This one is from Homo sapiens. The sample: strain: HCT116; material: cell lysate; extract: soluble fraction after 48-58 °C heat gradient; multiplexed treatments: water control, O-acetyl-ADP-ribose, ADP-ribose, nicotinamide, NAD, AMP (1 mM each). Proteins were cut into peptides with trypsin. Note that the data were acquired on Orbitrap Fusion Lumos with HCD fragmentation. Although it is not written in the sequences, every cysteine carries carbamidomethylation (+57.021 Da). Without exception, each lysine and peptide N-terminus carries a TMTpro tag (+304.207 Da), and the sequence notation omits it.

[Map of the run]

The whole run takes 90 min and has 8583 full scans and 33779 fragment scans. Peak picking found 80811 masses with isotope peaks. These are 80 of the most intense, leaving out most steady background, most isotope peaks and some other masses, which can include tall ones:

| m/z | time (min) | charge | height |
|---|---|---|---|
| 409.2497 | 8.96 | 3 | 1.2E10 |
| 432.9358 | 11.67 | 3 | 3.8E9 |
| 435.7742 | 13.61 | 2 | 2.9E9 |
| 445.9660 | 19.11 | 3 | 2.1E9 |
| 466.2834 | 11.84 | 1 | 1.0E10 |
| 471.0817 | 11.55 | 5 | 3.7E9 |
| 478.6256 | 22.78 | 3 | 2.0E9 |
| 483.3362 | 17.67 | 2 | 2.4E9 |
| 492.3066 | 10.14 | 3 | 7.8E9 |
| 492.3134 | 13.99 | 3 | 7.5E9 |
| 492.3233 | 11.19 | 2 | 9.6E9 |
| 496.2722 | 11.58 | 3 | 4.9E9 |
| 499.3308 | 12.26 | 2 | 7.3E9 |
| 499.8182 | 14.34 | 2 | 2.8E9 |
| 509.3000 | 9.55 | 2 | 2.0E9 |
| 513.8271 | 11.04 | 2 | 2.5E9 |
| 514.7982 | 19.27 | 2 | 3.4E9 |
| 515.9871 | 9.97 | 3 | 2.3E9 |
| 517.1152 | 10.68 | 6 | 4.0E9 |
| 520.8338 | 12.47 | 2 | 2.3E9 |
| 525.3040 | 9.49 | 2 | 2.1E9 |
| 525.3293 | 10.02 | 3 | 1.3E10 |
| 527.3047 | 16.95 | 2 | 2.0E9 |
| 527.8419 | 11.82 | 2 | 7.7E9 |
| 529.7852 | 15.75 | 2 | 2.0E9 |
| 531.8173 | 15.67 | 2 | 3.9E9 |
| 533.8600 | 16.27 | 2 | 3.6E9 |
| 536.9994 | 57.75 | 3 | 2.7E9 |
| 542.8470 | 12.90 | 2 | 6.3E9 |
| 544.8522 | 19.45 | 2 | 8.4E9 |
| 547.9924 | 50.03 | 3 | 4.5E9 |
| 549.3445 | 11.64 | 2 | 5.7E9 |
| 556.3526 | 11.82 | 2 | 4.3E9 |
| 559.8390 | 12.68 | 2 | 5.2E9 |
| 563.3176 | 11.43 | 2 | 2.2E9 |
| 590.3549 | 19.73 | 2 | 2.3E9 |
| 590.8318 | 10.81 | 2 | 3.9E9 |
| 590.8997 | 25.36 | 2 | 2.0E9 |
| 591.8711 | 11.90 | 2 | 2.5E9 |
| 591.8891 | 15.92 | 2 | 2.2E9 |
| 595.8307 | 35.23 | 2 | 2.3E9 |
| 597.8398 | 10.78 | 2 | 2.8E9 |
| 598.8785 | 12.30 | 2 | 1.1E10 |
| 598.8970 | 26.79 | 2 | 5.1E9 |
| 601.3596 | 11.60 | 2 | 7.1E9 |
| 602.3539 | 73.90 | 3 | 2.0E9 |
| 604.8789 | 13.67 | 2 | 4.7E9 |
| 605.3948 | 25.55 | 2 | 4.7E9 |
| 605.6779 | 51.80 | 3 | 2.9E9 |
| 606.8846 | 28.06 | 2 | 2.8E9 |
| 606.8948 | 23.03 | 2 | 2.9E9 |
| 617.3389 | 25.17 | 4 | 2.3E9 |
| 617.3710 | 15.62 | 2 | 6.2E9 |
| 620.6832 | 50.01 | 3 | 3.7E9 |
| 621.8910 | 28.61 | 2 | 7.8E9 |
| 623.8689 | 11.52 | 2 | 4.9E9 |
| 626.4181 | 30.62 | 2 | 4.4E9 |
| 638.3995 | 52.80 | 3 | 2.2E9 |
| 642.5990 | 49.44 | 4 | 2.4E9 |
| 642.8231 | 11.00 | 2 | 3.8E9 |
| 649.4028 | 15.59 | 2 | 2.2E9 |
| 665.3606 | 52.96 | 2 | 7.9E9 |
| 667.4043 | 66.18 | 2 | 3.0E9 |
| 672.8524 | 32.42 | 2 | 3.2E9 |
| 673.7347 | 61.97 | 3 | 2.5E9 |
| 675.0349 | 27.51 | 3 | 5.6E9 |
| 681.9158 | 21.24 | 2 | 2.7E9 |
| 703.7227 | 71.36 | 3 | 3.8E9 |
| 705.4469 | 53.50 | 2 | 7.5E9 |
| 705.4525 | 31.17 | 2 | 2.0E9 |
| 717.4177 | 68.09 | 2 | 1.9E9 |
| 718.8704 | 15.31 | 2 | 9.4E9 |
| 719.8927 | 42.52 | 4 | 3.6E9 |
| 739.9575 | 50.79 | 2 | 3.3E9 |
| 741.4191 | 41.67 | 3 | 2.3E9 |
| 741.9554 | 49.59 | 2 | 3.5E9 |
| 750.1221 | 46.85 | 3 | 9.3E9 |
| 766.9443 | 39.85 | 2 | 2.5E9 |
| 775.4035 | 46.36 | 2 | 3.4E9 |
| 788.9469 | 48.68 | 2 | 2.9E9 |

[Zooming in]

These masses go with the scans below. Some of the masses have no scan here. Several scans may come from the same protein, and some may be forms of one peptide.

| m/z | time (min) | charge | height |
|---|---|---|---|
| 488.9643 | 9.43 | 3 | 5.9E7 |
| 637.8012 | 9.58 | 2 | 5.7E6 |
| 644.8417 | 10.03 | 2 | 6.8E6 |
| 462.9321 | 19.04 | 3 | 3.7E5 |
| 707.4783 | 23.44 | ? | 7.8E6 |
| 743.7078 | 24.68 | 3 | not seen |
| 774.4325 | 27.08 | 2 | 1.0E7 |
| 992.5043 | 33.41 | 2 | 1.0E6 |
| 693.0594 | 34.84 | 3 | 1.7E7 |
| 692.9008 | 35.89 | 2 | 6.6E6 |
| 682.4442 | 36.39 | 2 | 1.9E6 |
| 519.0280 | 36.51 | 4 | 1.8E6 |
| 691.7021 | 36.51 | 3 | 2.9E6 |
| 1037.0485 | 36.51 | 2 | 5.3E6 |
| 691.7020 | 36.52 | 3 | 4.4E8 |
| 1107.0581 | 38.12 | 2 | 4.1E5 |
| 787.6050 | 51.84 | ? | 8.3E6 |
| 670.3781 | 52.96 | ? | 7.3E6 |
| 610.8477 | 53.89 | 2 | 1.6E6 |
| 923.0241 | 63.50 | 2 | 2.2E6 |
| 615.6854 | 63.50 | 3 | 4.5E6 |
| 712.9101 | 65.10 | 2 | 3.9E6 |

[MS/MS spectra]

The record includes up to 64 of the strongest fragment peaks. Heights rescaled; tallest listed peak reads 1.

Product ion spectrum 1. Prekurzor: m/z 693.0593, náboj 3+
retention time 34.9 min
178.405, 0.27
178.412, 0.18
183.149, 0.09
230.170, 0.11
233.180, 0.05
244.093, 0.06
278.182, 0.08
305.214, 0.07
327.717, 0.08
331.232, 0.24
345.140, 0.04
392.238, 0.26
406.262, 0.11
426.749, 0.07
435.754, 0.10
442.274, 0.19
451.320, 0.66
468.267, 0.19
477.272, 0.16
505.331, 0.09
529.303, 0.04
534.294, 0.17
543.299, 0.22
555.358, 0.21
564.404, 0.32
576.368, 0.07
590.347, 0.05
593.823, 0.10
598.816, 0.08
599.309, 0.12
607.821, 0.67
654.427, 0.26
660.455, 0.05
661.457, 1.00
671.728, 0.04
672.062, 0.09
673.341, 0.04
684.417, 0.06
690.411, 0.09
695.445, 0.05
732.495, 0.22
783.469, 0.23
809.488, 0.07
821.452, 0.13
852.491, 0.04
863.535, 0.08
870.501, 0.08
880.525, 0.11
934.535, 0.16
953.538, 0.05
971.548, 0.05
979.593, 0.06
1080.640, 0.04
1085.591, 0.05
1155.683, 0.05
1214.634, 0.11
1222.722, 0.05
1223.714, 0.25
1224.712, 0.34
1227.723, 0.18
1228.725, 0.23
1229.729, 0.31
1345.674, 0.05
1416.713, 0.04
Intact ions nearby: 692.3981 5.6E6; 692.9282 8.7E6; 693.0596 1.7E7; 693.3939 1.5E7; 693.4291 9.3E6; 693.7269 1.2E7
Ranked matches:
1. HLVESTNEMAPLK - confident
From: UDP-glucose:glycoprotein glucosyltransferase 1 (UGGT1, Q9NYU2)
Fragment annotation: internal NE 244.093, b2++ 278.182, tag ion 305.214, b3++ 327.717, y3++ 331.232, internal TNE 345.140, b4++ 392.238, b5-H2O++ 426.749, b5++ 435.754, b1 442.274, y1 451.320, b6-H2O++ 477.272, b7-H2O++ 534.294, b7++ 543.299, b2 555.358, y2 564.404, b8-H2O++ 598.816, b8-NH3++ 599.309, b8++ 607.821, b3 654.427, y3 661.457, b9++ 673.341, y4 732.495, b4 783.469, b5-H2O 852.491, y5 863.535, b5 870.501, b6-H2O 953.538, b6 971.548, b7 1085.591, b8 1214.634, b9 1345.674, b10 1416.713

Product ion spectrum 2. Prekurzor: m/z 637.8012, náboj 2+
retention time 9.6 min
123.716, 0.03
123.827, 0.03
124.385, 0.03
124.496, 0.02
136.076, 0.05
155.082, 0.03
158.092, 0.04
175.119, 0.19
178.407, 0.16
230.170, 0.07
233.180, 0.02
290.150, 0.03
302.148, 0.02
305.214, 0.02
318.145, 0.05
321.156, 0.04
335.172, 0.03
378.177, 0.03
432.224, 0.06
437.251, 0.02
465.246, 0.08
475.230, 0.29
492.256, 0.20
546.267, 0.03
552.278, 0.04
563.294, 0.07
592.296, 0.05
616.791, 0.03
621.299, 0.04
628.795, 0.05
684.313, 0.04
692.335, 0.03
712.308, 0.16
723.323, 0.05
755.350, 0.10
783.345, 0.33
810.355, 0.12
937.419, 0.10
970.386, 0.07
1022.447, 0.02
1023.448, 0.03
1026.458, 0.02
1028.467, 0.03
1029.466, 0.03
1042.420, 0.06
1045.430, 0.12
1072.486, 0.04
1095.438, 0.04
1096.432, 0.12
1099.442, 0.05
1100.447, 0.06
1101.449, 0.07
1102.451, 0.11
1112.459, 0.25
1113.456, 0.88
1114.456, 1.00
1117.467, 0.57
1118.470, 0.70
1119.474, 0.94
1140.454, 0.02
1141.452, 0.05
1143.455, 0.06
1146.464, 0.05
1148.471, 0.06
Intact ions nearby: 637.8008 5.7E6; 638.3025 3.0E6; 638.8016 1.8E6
Ranked matches:
1. CSCAPGYR - confident
From: Latent-transforming growth factor beta-binding protein 4 (LTBP4, Q8N2S1)
Fragment annotation: Imm-Y 136.076, y1-NH3 158.092, y1 175.119, tag ion 305.214, internal PGY 318.145, y2-NH3 321.156, y3-NH3 378.177, a1 437.251, b1 465.246, y4-NH3 475.230, y4 492.256, y5-NH3 546.267, b2 552.278, y5 563.294, p-H2O++ 628.795, a3 684.313, b3 712.308, y6 723.323, a4 755.350, b4 783.345, y7 810.355, b6 937.419

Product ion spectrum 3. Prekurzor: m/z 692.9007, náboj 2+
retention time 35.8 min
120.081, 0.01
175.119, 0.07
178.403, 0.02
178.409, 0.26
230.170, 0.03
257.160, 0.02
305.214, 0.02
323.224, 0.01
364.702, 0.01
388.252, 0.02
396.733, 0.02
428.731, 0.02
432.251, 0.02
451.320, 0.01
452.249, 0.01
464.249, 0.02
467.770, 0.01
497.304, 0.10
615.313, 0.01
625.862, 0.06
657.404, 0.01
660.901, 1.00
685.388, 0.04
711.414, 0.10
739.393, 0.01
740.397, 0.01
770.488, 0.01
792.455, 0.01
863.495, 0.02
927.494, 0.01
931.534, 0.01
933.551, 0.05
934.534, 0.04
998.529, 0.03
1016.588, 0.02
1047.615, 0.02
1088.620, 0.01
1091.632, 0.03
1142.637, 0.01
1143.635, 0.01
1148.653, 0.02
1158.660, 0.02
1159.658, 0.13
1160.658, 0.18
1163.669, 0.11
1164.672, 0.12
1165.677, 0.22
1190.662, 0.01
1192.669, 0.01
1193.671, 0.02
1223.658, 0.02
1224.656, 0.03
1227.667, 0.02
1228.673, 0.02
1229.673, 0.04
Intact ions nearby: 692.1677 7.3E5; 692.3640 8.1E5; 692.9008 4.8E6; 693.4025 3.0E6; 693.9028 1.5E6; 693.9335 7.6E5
Ranked matches:
1. M[+15.9949]YLQAAIVR - probable
From: Cullin-2 (CUL2, Q13617)
Fragment annotation: y1 175.119, y2-NH3 257.160, tag ion 305.214, b1 452.249, b2 615.313, y6 657.404, p-CH4SO++ 660.901, y7 770.488, b4-CH4SO 792.455, b5-CH4SO 863.495, b5 927.494, y8 933.551, b6-CH4SO 934.534, b6 998.529, b7-CH4SO 1047.615, b8-H2O 1192.669, b8-H2O isotope 1193.671

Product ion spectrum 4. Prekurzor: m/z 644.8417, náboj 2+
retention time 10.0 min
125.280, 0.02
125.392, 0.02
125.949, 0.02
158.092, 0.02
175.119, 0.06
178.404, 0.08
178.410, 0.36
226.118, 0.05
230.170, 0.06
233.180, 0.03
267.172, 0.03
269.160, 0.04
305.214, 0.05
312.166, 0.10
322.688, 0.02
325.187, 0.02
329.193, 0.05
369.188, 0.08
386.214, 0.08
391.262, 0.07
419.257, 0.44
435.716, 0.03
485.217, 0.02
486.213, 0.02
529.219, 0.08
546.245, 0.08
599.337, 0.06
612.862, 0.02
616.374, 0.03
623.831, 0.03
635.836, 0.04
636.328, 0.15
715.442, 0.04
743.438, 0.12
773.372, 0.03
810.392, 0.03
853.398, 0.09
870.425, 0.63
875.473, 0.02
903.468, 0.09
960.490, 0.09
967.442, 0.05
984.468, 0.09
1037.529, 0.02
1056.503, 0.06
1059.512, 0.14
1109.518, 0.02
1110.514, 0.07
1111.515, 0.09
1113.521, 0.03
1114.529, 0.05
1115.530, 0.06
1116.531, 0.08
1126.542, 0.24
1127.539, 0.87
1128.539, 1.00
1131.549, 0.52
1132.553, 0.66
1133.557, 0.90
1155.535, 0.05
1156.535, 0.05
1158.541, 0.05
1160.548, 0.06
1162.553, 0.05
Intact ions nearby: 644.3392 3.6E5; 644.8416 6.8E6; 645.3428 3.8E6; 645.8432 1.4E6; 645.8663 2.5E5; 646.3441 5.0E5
Ranked matches:
1. NPQVCGPGR - confident
From: Latent-transforming growth factor beta-binding protein 4 (LTBP4, Q8N2S1)
Fragment annotation: y1-NH3 158.092, y1 175.119, tag ion 305.214, y3-NH3 312.166, internal PQV 325.187, y3 329.193, y4-NH3 369.188, y4 386.214, a1 391.262, b1 419.257, y8++ 435.716, internal PQVC 485.217, y5-NH3 529.219, y5 546.245, a3 616.374, p-H2O++ 635.836, p-NH3++ 636.328, a4 715.442, b4 743.438, y7 773.372, y8-NH3 853.398, y8 870.425, a5 875.473, b5 903.468, b6 960.490

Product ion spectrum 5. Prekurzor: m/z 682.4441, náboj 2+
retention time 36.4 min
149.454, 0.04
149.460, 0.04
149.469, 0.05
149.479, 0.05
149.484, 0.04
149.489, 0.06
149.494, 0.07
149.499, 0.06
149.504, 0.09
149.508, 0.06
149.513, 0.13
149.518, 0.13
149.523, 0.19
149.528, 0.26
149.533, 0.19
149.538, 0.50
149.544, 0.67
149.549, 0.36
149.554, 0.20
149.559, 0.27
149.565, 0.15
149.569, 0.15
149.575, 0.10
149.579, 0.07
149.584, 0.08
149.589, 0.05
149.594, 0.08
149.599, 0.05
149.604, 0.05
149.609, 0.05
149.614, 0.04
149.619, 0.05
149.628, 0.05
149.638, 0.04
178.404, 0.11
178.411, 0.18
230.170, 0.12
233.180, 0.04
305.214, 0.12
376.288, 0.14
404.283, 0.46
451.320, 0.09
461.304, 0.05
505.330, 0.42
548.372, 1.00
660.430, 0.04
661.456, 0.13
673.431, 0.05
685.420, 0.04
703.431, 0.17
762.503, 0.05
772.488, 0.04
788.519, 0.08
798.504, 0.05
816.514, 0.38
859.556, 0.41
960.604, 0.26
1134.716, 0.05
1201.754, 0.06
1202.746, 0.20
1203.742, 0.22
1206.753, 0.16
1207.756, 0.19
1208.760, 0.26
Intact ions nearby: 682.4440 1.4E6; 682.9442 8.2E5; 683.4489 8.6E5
Ranked matches:
1. VTPTLPK - confident
From: Histone lysine demethylase PHF8 (PHF8, Q9UPP1)
Fragment annotation: tag ion 305.214, a1 376.288, b1 404.283, y1 451.320, b2 505.330, y2 548.372, y3 661.456, p-H2O++ 673.431, b4-H2O 685.420, b4 703.431, y4 762.503, a5 788.519, b5-H2O 798.504, b5 816.514, y5 859.556, y6 960.604

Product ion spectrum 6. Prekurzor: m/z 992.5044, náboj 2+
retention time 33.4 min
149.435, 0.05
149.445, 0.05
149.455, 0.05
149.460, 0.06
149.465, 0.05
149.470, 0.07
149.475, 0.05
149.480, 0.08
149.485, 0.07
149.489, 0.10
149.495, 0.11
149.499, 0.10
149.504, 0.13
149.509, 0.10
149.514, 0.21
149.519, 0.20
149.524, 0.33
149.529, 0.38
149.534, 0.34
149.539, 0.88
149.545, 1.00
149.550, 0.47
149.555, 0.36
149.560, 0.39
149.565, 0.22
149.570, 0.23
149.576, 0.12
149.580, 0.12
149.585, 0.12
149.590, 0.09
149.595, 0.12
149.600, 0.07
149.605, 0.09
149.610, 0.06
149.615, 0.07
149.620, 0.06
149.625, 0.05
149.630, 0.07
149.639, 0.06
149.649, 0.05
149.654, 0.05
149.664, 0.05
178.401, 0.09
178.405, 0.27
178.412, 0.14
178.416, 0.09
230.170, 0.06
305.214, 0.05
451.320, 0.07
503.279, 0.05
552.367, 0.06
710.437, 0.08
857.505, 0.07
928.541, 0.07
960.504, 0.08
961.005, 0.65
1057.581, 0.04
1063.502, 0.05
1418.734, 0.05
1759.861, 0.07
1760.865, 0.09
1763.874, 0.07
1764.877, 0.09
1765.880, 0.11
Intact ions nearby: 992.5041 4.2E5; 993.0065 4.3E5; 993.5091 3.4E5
Ranked matches:
1. M[+15.9949]DSCIEAFGTTK - probable
From: DNA-directed RNA polymerase I subunit RPA49 (POLR1E, Q9GZS1)
Fragment annotation: tag ion 305.214, y1 451.320, b2-CH4SO 503.279, y2 552.367, y4 710.437, y5 857.505, y6 928.541, p-CH4SO++ 960.504, y7 1057.581, b7-CH4SO 1063.502

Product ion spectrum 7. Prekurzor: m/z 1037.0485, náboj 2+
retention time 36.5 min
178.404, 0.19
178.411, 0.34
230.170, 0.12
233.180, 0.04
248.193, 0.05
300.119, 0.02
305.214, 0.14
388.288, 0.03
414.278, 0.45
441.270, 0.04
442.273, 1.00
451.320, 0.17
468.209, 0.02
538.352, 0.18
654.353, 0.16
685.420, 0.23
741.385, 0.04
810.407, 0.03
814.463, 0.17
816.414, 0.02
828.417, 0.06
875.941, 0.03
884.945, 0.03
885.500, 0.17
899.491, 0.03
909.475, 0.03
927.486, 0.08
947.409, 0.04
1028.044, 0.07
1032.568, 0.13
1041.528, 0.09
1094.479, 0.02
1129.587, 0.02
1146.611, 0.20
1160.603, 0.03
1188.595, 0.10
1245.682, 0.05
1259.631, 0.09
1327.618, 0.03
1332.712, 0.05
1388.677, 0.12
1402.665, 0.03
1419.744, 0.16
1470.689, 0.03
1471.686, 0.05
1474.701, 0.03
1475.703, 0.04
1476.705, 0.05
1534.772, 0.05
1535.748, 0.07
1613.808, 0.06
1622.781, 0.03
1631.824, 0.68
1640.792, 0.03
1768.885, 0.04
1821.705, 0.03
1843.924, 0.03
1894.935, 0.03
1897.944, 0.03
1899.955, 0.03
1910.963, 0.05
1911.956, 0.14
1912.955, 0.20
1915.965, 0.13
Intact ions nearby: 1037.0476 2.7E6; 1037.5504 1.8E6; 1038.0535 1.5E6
Ranked matches:
1. HPDSSVNFAEFSK - confident
From: High mobility group protein B2 (HMGB2, P26583)
Fragment annotation: internal PDS 300.119, tag ion 305.214, a1 414.278, b1 442.273, y1 451.320, y2 538.352, b3 654.353, y3 685.420, b4 741.385, b5-H2O 810.407, y4 814.463, y12++ 816.414, b5 828.417, y5 885.500, a6 899.491, b6-H2O 909.475, b6 927.486, p-H2O++ 1028.044, y6 1032.568, b7 1041.528, y7-NH3 1129.587, y7 1146.611, a8 1160.603, b8 1188.595, y8 1245.682, b9 1259.631, y9 1332.712, b10 1388.677, y10 1419.744, y11 1534.772, b11 1535.748, y12-H2O 1613.808, b12 1622.781, y12 1631.824

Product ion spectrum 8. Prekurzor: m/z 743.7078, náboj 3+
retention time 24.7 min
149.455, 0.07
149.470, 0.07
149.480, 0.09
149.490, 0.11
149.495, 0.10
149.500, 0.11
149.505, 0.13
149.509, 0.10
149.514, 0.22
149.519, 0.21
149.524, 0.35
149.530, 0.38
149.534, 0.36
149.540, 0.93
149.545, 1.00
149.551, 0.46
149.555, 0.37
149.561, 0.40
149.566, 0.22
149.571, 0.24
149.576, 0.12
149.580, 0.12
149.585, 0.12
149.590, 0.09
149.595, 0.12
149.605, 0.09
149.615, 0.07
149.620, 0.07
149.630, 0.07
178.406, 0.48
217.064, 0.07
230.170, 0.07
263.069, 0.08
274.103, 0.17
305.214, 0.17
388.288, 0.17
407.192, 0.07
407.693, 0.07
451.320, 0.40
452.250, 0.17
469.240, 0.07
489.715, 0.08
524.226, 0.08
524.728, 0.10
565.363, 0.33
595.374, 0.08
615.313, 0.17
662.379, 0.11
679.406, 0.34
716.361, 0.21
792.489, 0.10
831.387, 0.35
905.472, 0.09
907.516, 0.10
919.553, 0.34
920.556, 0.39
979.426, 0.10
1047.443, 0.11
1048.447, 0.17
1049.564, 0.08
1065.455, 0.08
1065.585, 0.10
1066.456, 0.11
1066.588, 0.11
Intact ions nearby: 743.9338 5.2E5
Ranked matches:
1. M[+15.9949]YTDM[+15.9949]SVSADLNNK - confident
From: Cullin-2 (CUL2, Q13617)
Fragment annotation: internal SAD 274.103, tag ion 305.214, y1 451.320, b1 452.250, y2 565.363, b2 615.313, y3-NH3 662.379, y3 679.406, b3 716.361, y4 792.489, b4 831.387, y5 907.516, b6-H2O 1047.443, b6 1065.455, y7 1065.585, y7 isotope 1066.588

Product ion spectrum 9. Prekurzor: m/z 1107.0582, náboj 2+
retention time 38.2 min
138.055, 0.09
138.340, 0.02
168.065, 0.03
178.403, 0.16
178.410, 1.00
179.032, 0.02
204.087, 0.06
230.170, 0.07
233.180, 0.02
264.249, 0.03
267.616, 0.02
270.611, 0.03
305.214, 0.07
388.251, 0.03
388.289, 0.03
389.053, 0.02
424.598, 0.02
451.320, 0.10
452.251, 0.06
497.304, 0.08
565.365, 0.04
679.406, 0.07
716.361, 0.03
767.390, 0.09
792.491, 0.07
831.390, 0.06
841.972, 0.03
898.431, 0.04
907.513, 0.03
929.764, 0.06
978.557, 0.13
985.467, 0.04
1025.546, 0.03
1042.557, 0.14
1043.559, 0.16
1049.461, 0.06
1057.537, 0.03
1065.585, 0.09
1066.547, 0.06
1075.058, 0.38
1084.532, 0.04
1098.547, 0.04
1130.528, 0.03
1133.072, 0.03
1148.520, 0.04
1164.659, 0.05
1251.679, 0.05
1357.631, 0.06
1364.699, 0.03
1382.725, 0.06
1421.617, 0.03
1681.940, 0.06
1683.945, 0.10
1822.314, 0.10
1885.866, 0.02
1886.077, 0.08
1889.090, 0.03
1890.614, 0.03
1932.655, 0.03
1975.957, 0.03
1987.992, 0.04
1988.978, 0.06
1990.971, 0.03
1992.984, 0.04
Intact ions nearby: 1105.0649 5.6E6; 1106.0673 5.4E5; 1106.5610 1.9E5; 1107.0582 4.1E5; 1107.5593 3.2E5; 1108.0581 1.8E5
Relative to scan 8, the neutral mass is about 16.00 Da lighter. The peaks in common include that scan's b3, b4, y1, y2, y3, y4, y5 and y7. Moved by the same mass: scan 8's b6 to 1049.461.
Ranked matches:
1. M[+15.9949]YTDMSVSADLNNK - confident
From: Cullin-2 (CUL2, Q13617)
Fragment annotation: tag ion 305.214, y1 451.320, b1 452.251, y2 565.365, y3 679.406, b3 716.361, b4-CH4SO 767.390, y4 792.491, b4 831.390, b5-CH4SO 898.431, y5 907.513, y6 978.557, b6-CH4SO 985.467, b6 1049.461, y7 1065.585, p-CH4SO++ 1075.058, b7-CH4SO 1084.532, p-NH3++ 1098.547, b7-H2O 1130.528, b7 1148.520, y8 1164.659, y9 1251.679, b10-CH4SO 1357.631, y10-H2O 1364.699, y10 1382.725, b10 1421.617

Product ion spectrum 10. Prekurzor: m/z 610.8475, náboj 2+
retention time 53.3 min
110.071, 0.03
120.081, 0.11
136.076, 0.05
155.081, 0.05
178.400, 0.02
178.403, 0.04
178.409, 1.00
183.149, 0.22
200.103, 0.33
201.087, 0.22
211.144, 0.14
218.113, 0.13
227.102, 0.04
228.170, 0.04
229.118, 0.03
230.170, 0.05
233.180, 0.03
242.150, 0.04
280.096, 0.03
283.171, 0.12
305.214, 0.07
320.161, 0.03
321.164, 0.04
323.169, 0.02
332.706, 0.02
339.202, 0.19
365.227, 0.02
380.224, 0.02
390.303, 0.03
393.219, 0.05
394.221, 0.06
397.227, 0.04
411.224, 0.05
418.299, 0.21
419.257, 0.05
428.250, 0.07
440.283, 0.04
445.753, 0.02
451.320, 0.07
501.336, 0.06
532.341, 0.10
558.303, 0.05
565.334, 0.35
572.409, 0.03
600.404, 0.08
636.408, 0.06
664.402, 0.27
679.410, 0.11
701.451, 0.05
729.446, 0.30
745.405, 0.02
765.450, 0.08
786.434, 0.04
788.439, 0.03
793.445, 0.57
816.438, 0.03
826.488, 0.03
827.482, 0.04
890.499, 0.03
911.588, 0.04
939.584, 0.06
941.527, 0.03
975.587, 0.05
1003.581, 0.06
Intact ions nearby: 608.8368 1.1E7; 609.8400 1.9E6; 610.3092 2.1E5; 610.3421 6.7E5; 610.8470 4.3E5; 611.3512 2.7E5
Ranked matches:
1. LM[+15.9949]VEPLQA - confident
From: Cullin-2 (CUL2, Q13617)
Fragment annotation: y2-H2O 200.103, y2-NH3 201.087, y2 218.113, tag ion 305.214, internal PLQ 339.202, a1 390.303, y4-NH3 411.224, b1 418.299, y4 428.250, b2-CH4SO 501.336, b2 565.334, b3-CH4SO 600.404, a3 636.408, b3 664.402, b4-CH4SO 729.446, a4 765.450, b4 793.445, b5 890.499, b6-CH4SO 939.584, a6 975.587, b6 1003.581

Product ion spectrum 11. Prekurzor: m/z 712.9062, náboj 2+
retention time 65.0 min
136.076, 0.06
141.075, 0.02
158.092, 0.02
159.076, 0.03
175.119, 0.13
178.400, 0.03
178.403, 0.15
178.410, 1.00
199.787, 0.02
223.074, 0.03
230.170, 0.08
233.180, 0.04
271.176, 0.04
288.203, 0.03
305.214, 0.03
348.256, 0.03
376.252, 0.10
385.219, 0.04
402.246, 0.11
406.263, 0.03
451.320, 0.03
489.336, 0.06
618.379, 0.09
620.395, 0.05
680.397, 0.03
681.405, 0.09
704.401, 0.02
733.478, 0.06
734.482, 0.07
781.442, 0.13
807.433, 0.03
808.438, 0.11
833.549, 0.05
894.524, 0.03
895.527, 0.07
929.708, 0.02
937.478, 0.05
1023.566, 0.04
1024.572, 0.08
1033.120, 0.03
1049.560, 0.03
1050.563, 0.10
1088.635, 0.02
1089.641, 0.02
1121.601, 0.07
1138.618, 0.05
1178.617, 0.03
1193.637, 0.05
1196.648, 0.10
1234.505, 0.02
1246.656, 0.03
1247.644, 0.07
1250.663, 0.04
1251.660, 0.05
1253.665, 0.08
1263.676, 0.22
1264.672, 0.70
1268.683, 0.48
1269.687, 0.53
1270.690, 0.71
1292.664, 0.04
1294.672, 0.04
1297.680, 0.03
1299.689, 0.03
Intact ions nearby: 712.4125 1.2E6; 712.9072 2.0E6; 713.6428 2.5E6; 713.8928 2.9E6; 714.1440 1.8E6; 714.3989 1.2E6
Ranked matches:
1. ALEYIENLR - probable
From: Secretogranin-2 (SCG2, P13521)
Fragment annotation: Imm-Y 136.076, y1-NH3 158.092, y1 175.119, y2-NH3 271.176, y2 288.203, tag ion 305.214, a1 348.256, b1 376.252, y3-NH3 385.219, y3 402.246, b2 489.336, b3 618.379, b4 781.442, y6 807.433, b5 894.524, b6 1023.566, y8 1049.560

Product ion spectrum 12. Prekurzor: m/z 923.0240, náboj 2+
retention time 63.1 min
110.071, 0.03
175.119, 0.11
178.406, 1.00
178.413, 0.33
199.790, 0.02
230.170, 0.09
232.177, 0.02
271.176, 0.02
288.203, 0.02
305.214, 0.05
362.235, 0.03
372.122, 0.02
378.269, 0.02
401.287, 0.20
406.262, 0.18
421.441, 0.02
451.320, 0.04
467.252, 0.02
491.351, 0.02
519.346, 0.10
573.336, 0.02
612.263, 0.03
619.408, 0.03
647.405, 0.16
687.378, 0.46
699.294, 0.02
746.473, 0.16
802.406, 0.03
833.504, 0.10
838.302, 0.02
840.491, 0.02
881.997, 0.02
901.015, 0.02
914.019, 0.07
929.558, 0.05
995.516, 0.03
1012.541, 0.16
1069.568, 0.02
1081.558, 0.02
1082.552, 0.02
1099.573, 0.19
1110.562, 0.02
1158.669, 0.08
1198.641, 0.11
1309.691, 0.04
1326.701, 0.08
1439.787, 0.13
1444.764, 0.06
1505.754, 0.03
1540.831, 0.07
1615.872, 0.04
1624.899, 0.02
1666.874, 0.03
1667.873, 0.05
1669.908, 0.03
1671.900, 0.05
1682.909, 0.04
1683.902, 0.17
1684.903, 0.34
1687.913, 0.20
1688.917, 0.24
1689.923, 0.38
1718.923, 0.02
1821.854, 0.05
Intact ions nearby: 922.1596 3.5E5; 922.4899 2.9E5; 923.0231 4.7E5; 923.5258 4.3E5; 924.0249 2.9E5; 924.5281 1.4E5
Ranked matches:
1. TLQVSPLDNGDLIR - confident
From: Tyrosine-protein phosphatase non-receptor type 6 (PTPN6, P29350)
Fragment annotation: y1 175.119, y2-NH3 271.176, y2 288.203, tag ion 305.214, a1 378.269, y3 401.287, b1 406.262, a2 491.351, b2 519.346, y5 573.336, internal PLDNGD 612.263, a3 619.408, b3 647.405, y6 687.378, b4 746.473, y7 802.406, b5 833.504, p-H2O++ 914.019, y9-NH3 995.516, y9 1012.541, y10-H2O 1081.558, y10-NH3 1082.552, y10 1099.573, b8 1158.669, y11 1198.641, y12 1326.701, y13 1439.787, b11 1444.764

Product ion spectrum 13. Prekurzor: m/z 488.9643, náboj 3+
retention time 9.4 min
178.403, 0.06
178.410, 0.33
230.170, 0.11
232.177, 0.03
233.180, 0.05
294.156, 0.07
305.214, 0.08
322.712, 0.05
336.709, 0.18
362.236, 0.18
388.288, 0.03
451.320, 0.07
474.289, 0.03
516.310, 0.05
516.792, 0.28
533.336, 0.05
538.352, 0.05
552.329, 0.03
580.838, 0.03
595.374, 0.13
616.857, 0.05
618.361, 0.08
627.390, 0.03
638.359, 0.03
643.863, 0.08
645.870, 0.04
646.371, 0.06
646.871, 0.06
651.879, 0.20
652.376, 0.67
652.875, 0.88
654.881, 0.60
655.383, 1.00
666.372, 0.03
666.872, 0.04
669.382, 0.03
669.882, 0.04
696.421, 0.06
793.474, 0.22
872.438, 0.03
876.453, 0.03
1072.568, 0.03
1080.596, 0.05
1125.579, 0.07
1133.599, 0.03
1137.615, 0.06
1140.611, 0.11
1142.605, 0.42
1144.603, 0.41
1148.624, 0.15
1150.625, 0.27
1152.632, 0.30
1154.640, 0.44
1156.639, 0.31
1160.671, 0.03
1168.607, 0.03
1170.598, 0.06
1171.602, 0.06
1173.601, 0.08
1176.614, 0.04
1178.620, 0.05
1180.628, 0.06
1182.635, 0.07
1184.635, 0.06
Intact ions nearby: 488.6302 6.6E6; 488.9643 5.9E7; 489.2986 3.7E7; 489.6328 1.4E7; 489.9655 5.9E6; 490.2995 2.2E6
Ranked matches:
1. GPGRPTGSK - confident
From: High mobility group protein B2 (HMGB2, P26583)
Fragment annotation: tag ion 305.214, b4++ 336.709, b1 362.236, y1 451.320, b3 516.310, y2 538.352, y8++ 552.329, y3 595.374, b4-NH3 655.383, y4 696.421, y5 793.474

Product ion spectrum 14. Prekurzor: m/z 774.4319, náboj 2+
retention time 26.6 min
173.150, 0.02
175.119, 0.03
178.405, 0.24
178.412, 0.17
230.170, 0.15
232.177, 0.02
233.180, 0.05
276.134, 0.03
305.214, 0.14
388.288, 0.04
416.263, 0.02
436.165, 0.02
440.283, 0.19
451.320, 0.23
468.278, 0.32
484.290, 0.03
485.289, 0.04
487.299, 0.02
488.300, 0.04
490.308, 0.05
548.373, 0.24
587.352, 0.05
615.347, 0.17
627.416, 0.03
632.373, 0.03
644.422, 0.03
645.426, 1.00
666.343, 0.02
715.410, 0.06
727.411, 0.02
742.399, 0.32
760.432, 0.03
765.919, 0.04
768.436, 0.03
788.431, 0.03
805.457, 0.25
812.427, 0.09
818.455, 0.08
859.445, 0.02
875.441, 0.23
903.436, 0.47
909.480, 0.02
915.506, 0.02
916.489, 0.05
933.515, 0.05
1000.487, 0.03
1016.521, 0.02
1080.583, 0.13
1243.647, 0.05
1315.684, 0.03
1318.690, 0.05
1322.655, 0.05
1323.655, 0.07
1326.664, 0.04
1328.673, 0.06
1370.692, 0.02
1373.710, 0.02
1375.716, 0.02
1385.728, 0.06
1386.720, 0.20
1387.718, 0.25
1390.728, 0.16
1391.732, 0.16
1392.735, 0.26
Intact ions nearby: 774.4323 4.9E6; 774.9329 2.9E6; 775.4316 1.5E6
Ranked matches:
1. YFQCPPK - confident
From: CAP-Gly domain-containing linker protein 2 (CLIP2, Q9UDT6)
Fragment annotation: internal FQ 276.134, tag ion 305.214, internal FQC 436.165, a1 440.283, y1 451.320, b1 468.278, y2 548.373, a2 587.352, b2 615.347, y3-H2O 627.416, y3 645.426, a3 715.410, p-NH3++ 765.919, y4-NH3 788.431, y4 805.457, a4 875.441, b4 903.436, y5-NH3 916.489, y5 933.515, b5 1000.487, y6 1080.583

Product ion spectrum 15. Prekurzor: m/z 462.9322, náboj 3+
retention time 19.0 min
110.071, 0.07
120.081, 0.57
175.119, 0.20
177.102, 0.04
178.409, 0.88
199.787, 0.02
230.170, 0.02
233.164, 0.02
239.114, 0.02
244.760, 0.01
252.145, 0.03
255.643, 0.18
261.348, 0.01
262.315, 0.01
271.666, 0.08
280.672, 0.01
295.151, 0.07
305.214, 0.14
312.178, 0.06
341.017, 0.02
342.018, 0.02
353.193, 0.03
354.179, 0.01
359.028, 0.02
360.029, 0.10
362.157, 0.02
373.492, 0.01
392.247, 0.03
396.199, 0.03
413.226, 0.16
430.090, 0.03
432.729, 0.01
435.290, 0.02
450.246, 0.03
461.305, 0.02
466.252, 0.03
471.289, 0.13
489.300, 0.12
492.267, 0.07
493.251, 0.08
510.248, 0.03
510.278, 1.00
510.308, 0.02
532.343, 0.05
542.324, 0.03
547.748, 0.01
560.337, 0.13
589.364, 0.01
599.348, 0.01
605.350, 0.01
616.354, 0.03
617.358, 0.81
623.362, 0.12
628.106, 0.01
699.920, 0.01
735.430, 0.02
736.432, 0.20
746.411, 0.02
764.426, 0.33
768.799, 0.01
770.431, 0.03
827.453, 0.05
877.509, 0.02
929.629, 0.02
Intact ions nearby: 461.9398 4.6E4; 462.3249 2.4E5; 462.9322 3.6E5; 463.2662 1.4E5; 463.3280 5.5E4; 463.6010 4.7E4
Ranked matches:
1. PSAGFLPTHR - confident
From: Latent-transforming growth factor beta-binding protein 4 (LTBP4, Q8N2S1)
Fragment annotation: Imm-H 110.071, Imm-F 120.081, y1 175.119, internal TH 239.114, y4++ 255.643, y2-NH3 295.151, tag ion 305.214, y2 312.178, y3-NH3 396.199, y3 413.226, a2 461.305, b2-H2O 471.289, b2 489.300, y4-H2O 492.267, y4-NH3 493.251, y4 510.278, a3 532.343, b3-H2O 542.324, b3 560.337, a4 589.364, b4-H2O 599.348, y5-H2O 605.350, b4 617.358, y5 623.362, a5 736.432, b5-H2O 746.411, b5 764.426, y6 770.431, y7 827.453, b6 877.509

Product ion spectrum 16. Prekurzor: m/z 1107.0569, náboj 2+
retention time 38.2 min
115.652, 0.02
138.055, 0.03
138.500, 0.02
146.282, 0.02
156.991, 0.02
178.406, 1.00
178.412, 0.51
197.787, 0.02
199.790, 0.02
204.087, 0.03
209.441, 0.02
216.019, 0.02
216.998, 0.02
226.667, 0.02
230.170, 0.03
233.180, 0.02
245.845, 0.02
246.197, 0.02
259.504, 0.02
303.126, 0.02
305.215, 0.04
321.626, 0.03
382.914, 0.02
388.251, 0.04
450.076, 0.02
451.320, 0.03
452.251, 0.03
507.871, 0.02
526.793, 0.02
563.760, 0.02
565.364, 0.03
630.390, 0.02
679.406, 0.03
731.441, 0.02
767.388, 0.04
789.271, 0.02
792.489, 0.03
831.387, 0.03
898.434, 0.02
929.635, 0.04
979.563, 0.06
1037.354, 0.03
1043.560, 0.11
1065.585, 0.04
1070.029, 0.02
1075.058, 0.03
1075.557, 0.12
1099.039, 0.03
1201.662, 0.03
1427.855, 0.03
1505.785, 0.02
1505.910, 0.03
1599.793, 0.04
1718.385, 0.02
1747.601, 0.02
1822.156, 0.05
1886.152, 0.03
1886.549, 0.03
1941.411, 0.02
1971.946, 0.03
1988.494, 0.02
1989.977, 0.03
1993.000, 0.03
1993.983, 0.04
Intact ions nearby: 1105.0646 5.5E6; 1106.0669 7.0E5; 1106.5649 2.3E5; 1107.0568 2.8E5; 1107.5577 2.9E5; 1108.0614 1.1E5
Same precursor as scan 9 and at about the same time. The peaks in common include that scan's b1, b4, y1, y2, y3, y4 and y7.
Ranked matches:
1. M[+15.9949]YTDMSVSADLNNK - probable
From: Cullin-2 (CUL2, Q13617)
Fragment annotation: tag ion 305.215, y1 451.320, b1 452.251, y2 565.364, y3 679.406, b4-CH4SO 767.388, y4 792.489, b4 831.387, b5-CH4SO 898.434, y7 1065.585, p-CH4SO++ 1075.058

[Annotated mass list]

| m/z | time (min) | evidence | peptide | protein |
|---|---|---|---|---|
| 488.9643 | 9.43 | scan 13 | GPGRPTGSK | HMGB2 |
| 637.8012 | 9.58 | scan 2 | CSCAPGYR | LTBP4 |
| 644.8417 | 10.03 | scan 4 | NPQVCGPGR | LTBP4 |
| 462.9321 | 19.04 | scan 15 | PSAGFLPTHR | LTBP4 |
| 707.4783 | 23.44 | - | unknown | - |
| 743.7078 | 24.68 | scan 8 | M[+15.9949]YTDM[+15.9949]SVSADLNNK | CUL2 |
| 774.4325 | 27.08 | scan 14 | YFQCPPK | CLIP2 |
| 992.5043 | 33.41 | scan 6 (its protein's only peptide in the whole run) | M[+15.9949]DSCIEAFGTTK | POLR1E (rests on one peptide) |
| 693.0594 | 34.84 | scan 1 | HLVESTNEMAPLK | UGGT1 |
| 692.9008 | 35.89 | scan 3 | M[+15.9949]YLQAAIVR | CUL2 |
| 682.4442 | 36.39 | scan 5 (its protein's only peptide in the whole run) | VTPTLPK | PHF8 (rests on one peptide) |
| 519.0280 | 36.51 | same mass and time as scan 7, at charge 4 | HPDSSVNFAEFSK | HMGB2 |
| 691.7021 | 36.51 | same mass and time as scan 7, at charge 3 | HPDSSVNFAEFSK | HMGB2 |
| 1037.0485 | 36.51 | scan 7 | HPDSSVNFAEFSK | HMGB2 |
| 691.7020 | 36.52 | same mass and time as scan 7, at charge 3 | HPDSSVNFAEFSK | HMGB2 |
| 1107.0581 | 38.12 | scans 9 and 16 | M[+15.9949]YTDMSVSADLNNK | CUL2 |
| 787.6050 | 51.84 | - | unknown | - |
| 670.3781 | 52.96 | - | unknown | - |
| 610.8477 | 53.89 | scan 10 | LM[+15.9949]VEPLQA | CUL2 |
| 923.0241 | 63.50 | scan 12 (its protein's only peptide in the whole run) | TLQVSPLDNGDLIR | PTPN6 (rests on one peptide) |
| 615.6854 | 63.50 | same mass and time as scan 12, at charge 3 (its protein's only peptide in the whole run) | TLQVSPLDNGDLIR | PTPN6 (rests on one peptide) |
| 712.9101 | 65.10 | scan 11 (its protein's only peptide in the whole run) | ALEYIENLR | SCG2 (rests on one peptide) |

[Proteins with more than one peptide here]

- Scans 2, 4 and 15: 3 peptides of Latent-transforming growth factor beta-binding protein 4 (LTBP4, Q8N2S1). These scans cover residues 500-509, 552-560 and 860-867 of its 1624 residues.
- Scans 3, 8, 9, 10 and 16: 3 peptides of Cullin-2 (CUL2, Q13617). These scans cover residues 150-157, 476-489 and 678-686 of its 745 residues.
- Scans 7 and 13: 2 peptides of High mobility group protein B2 (HMGB2, P26583). These scans cover residues 31-43 and 174-182 of its 209 residues.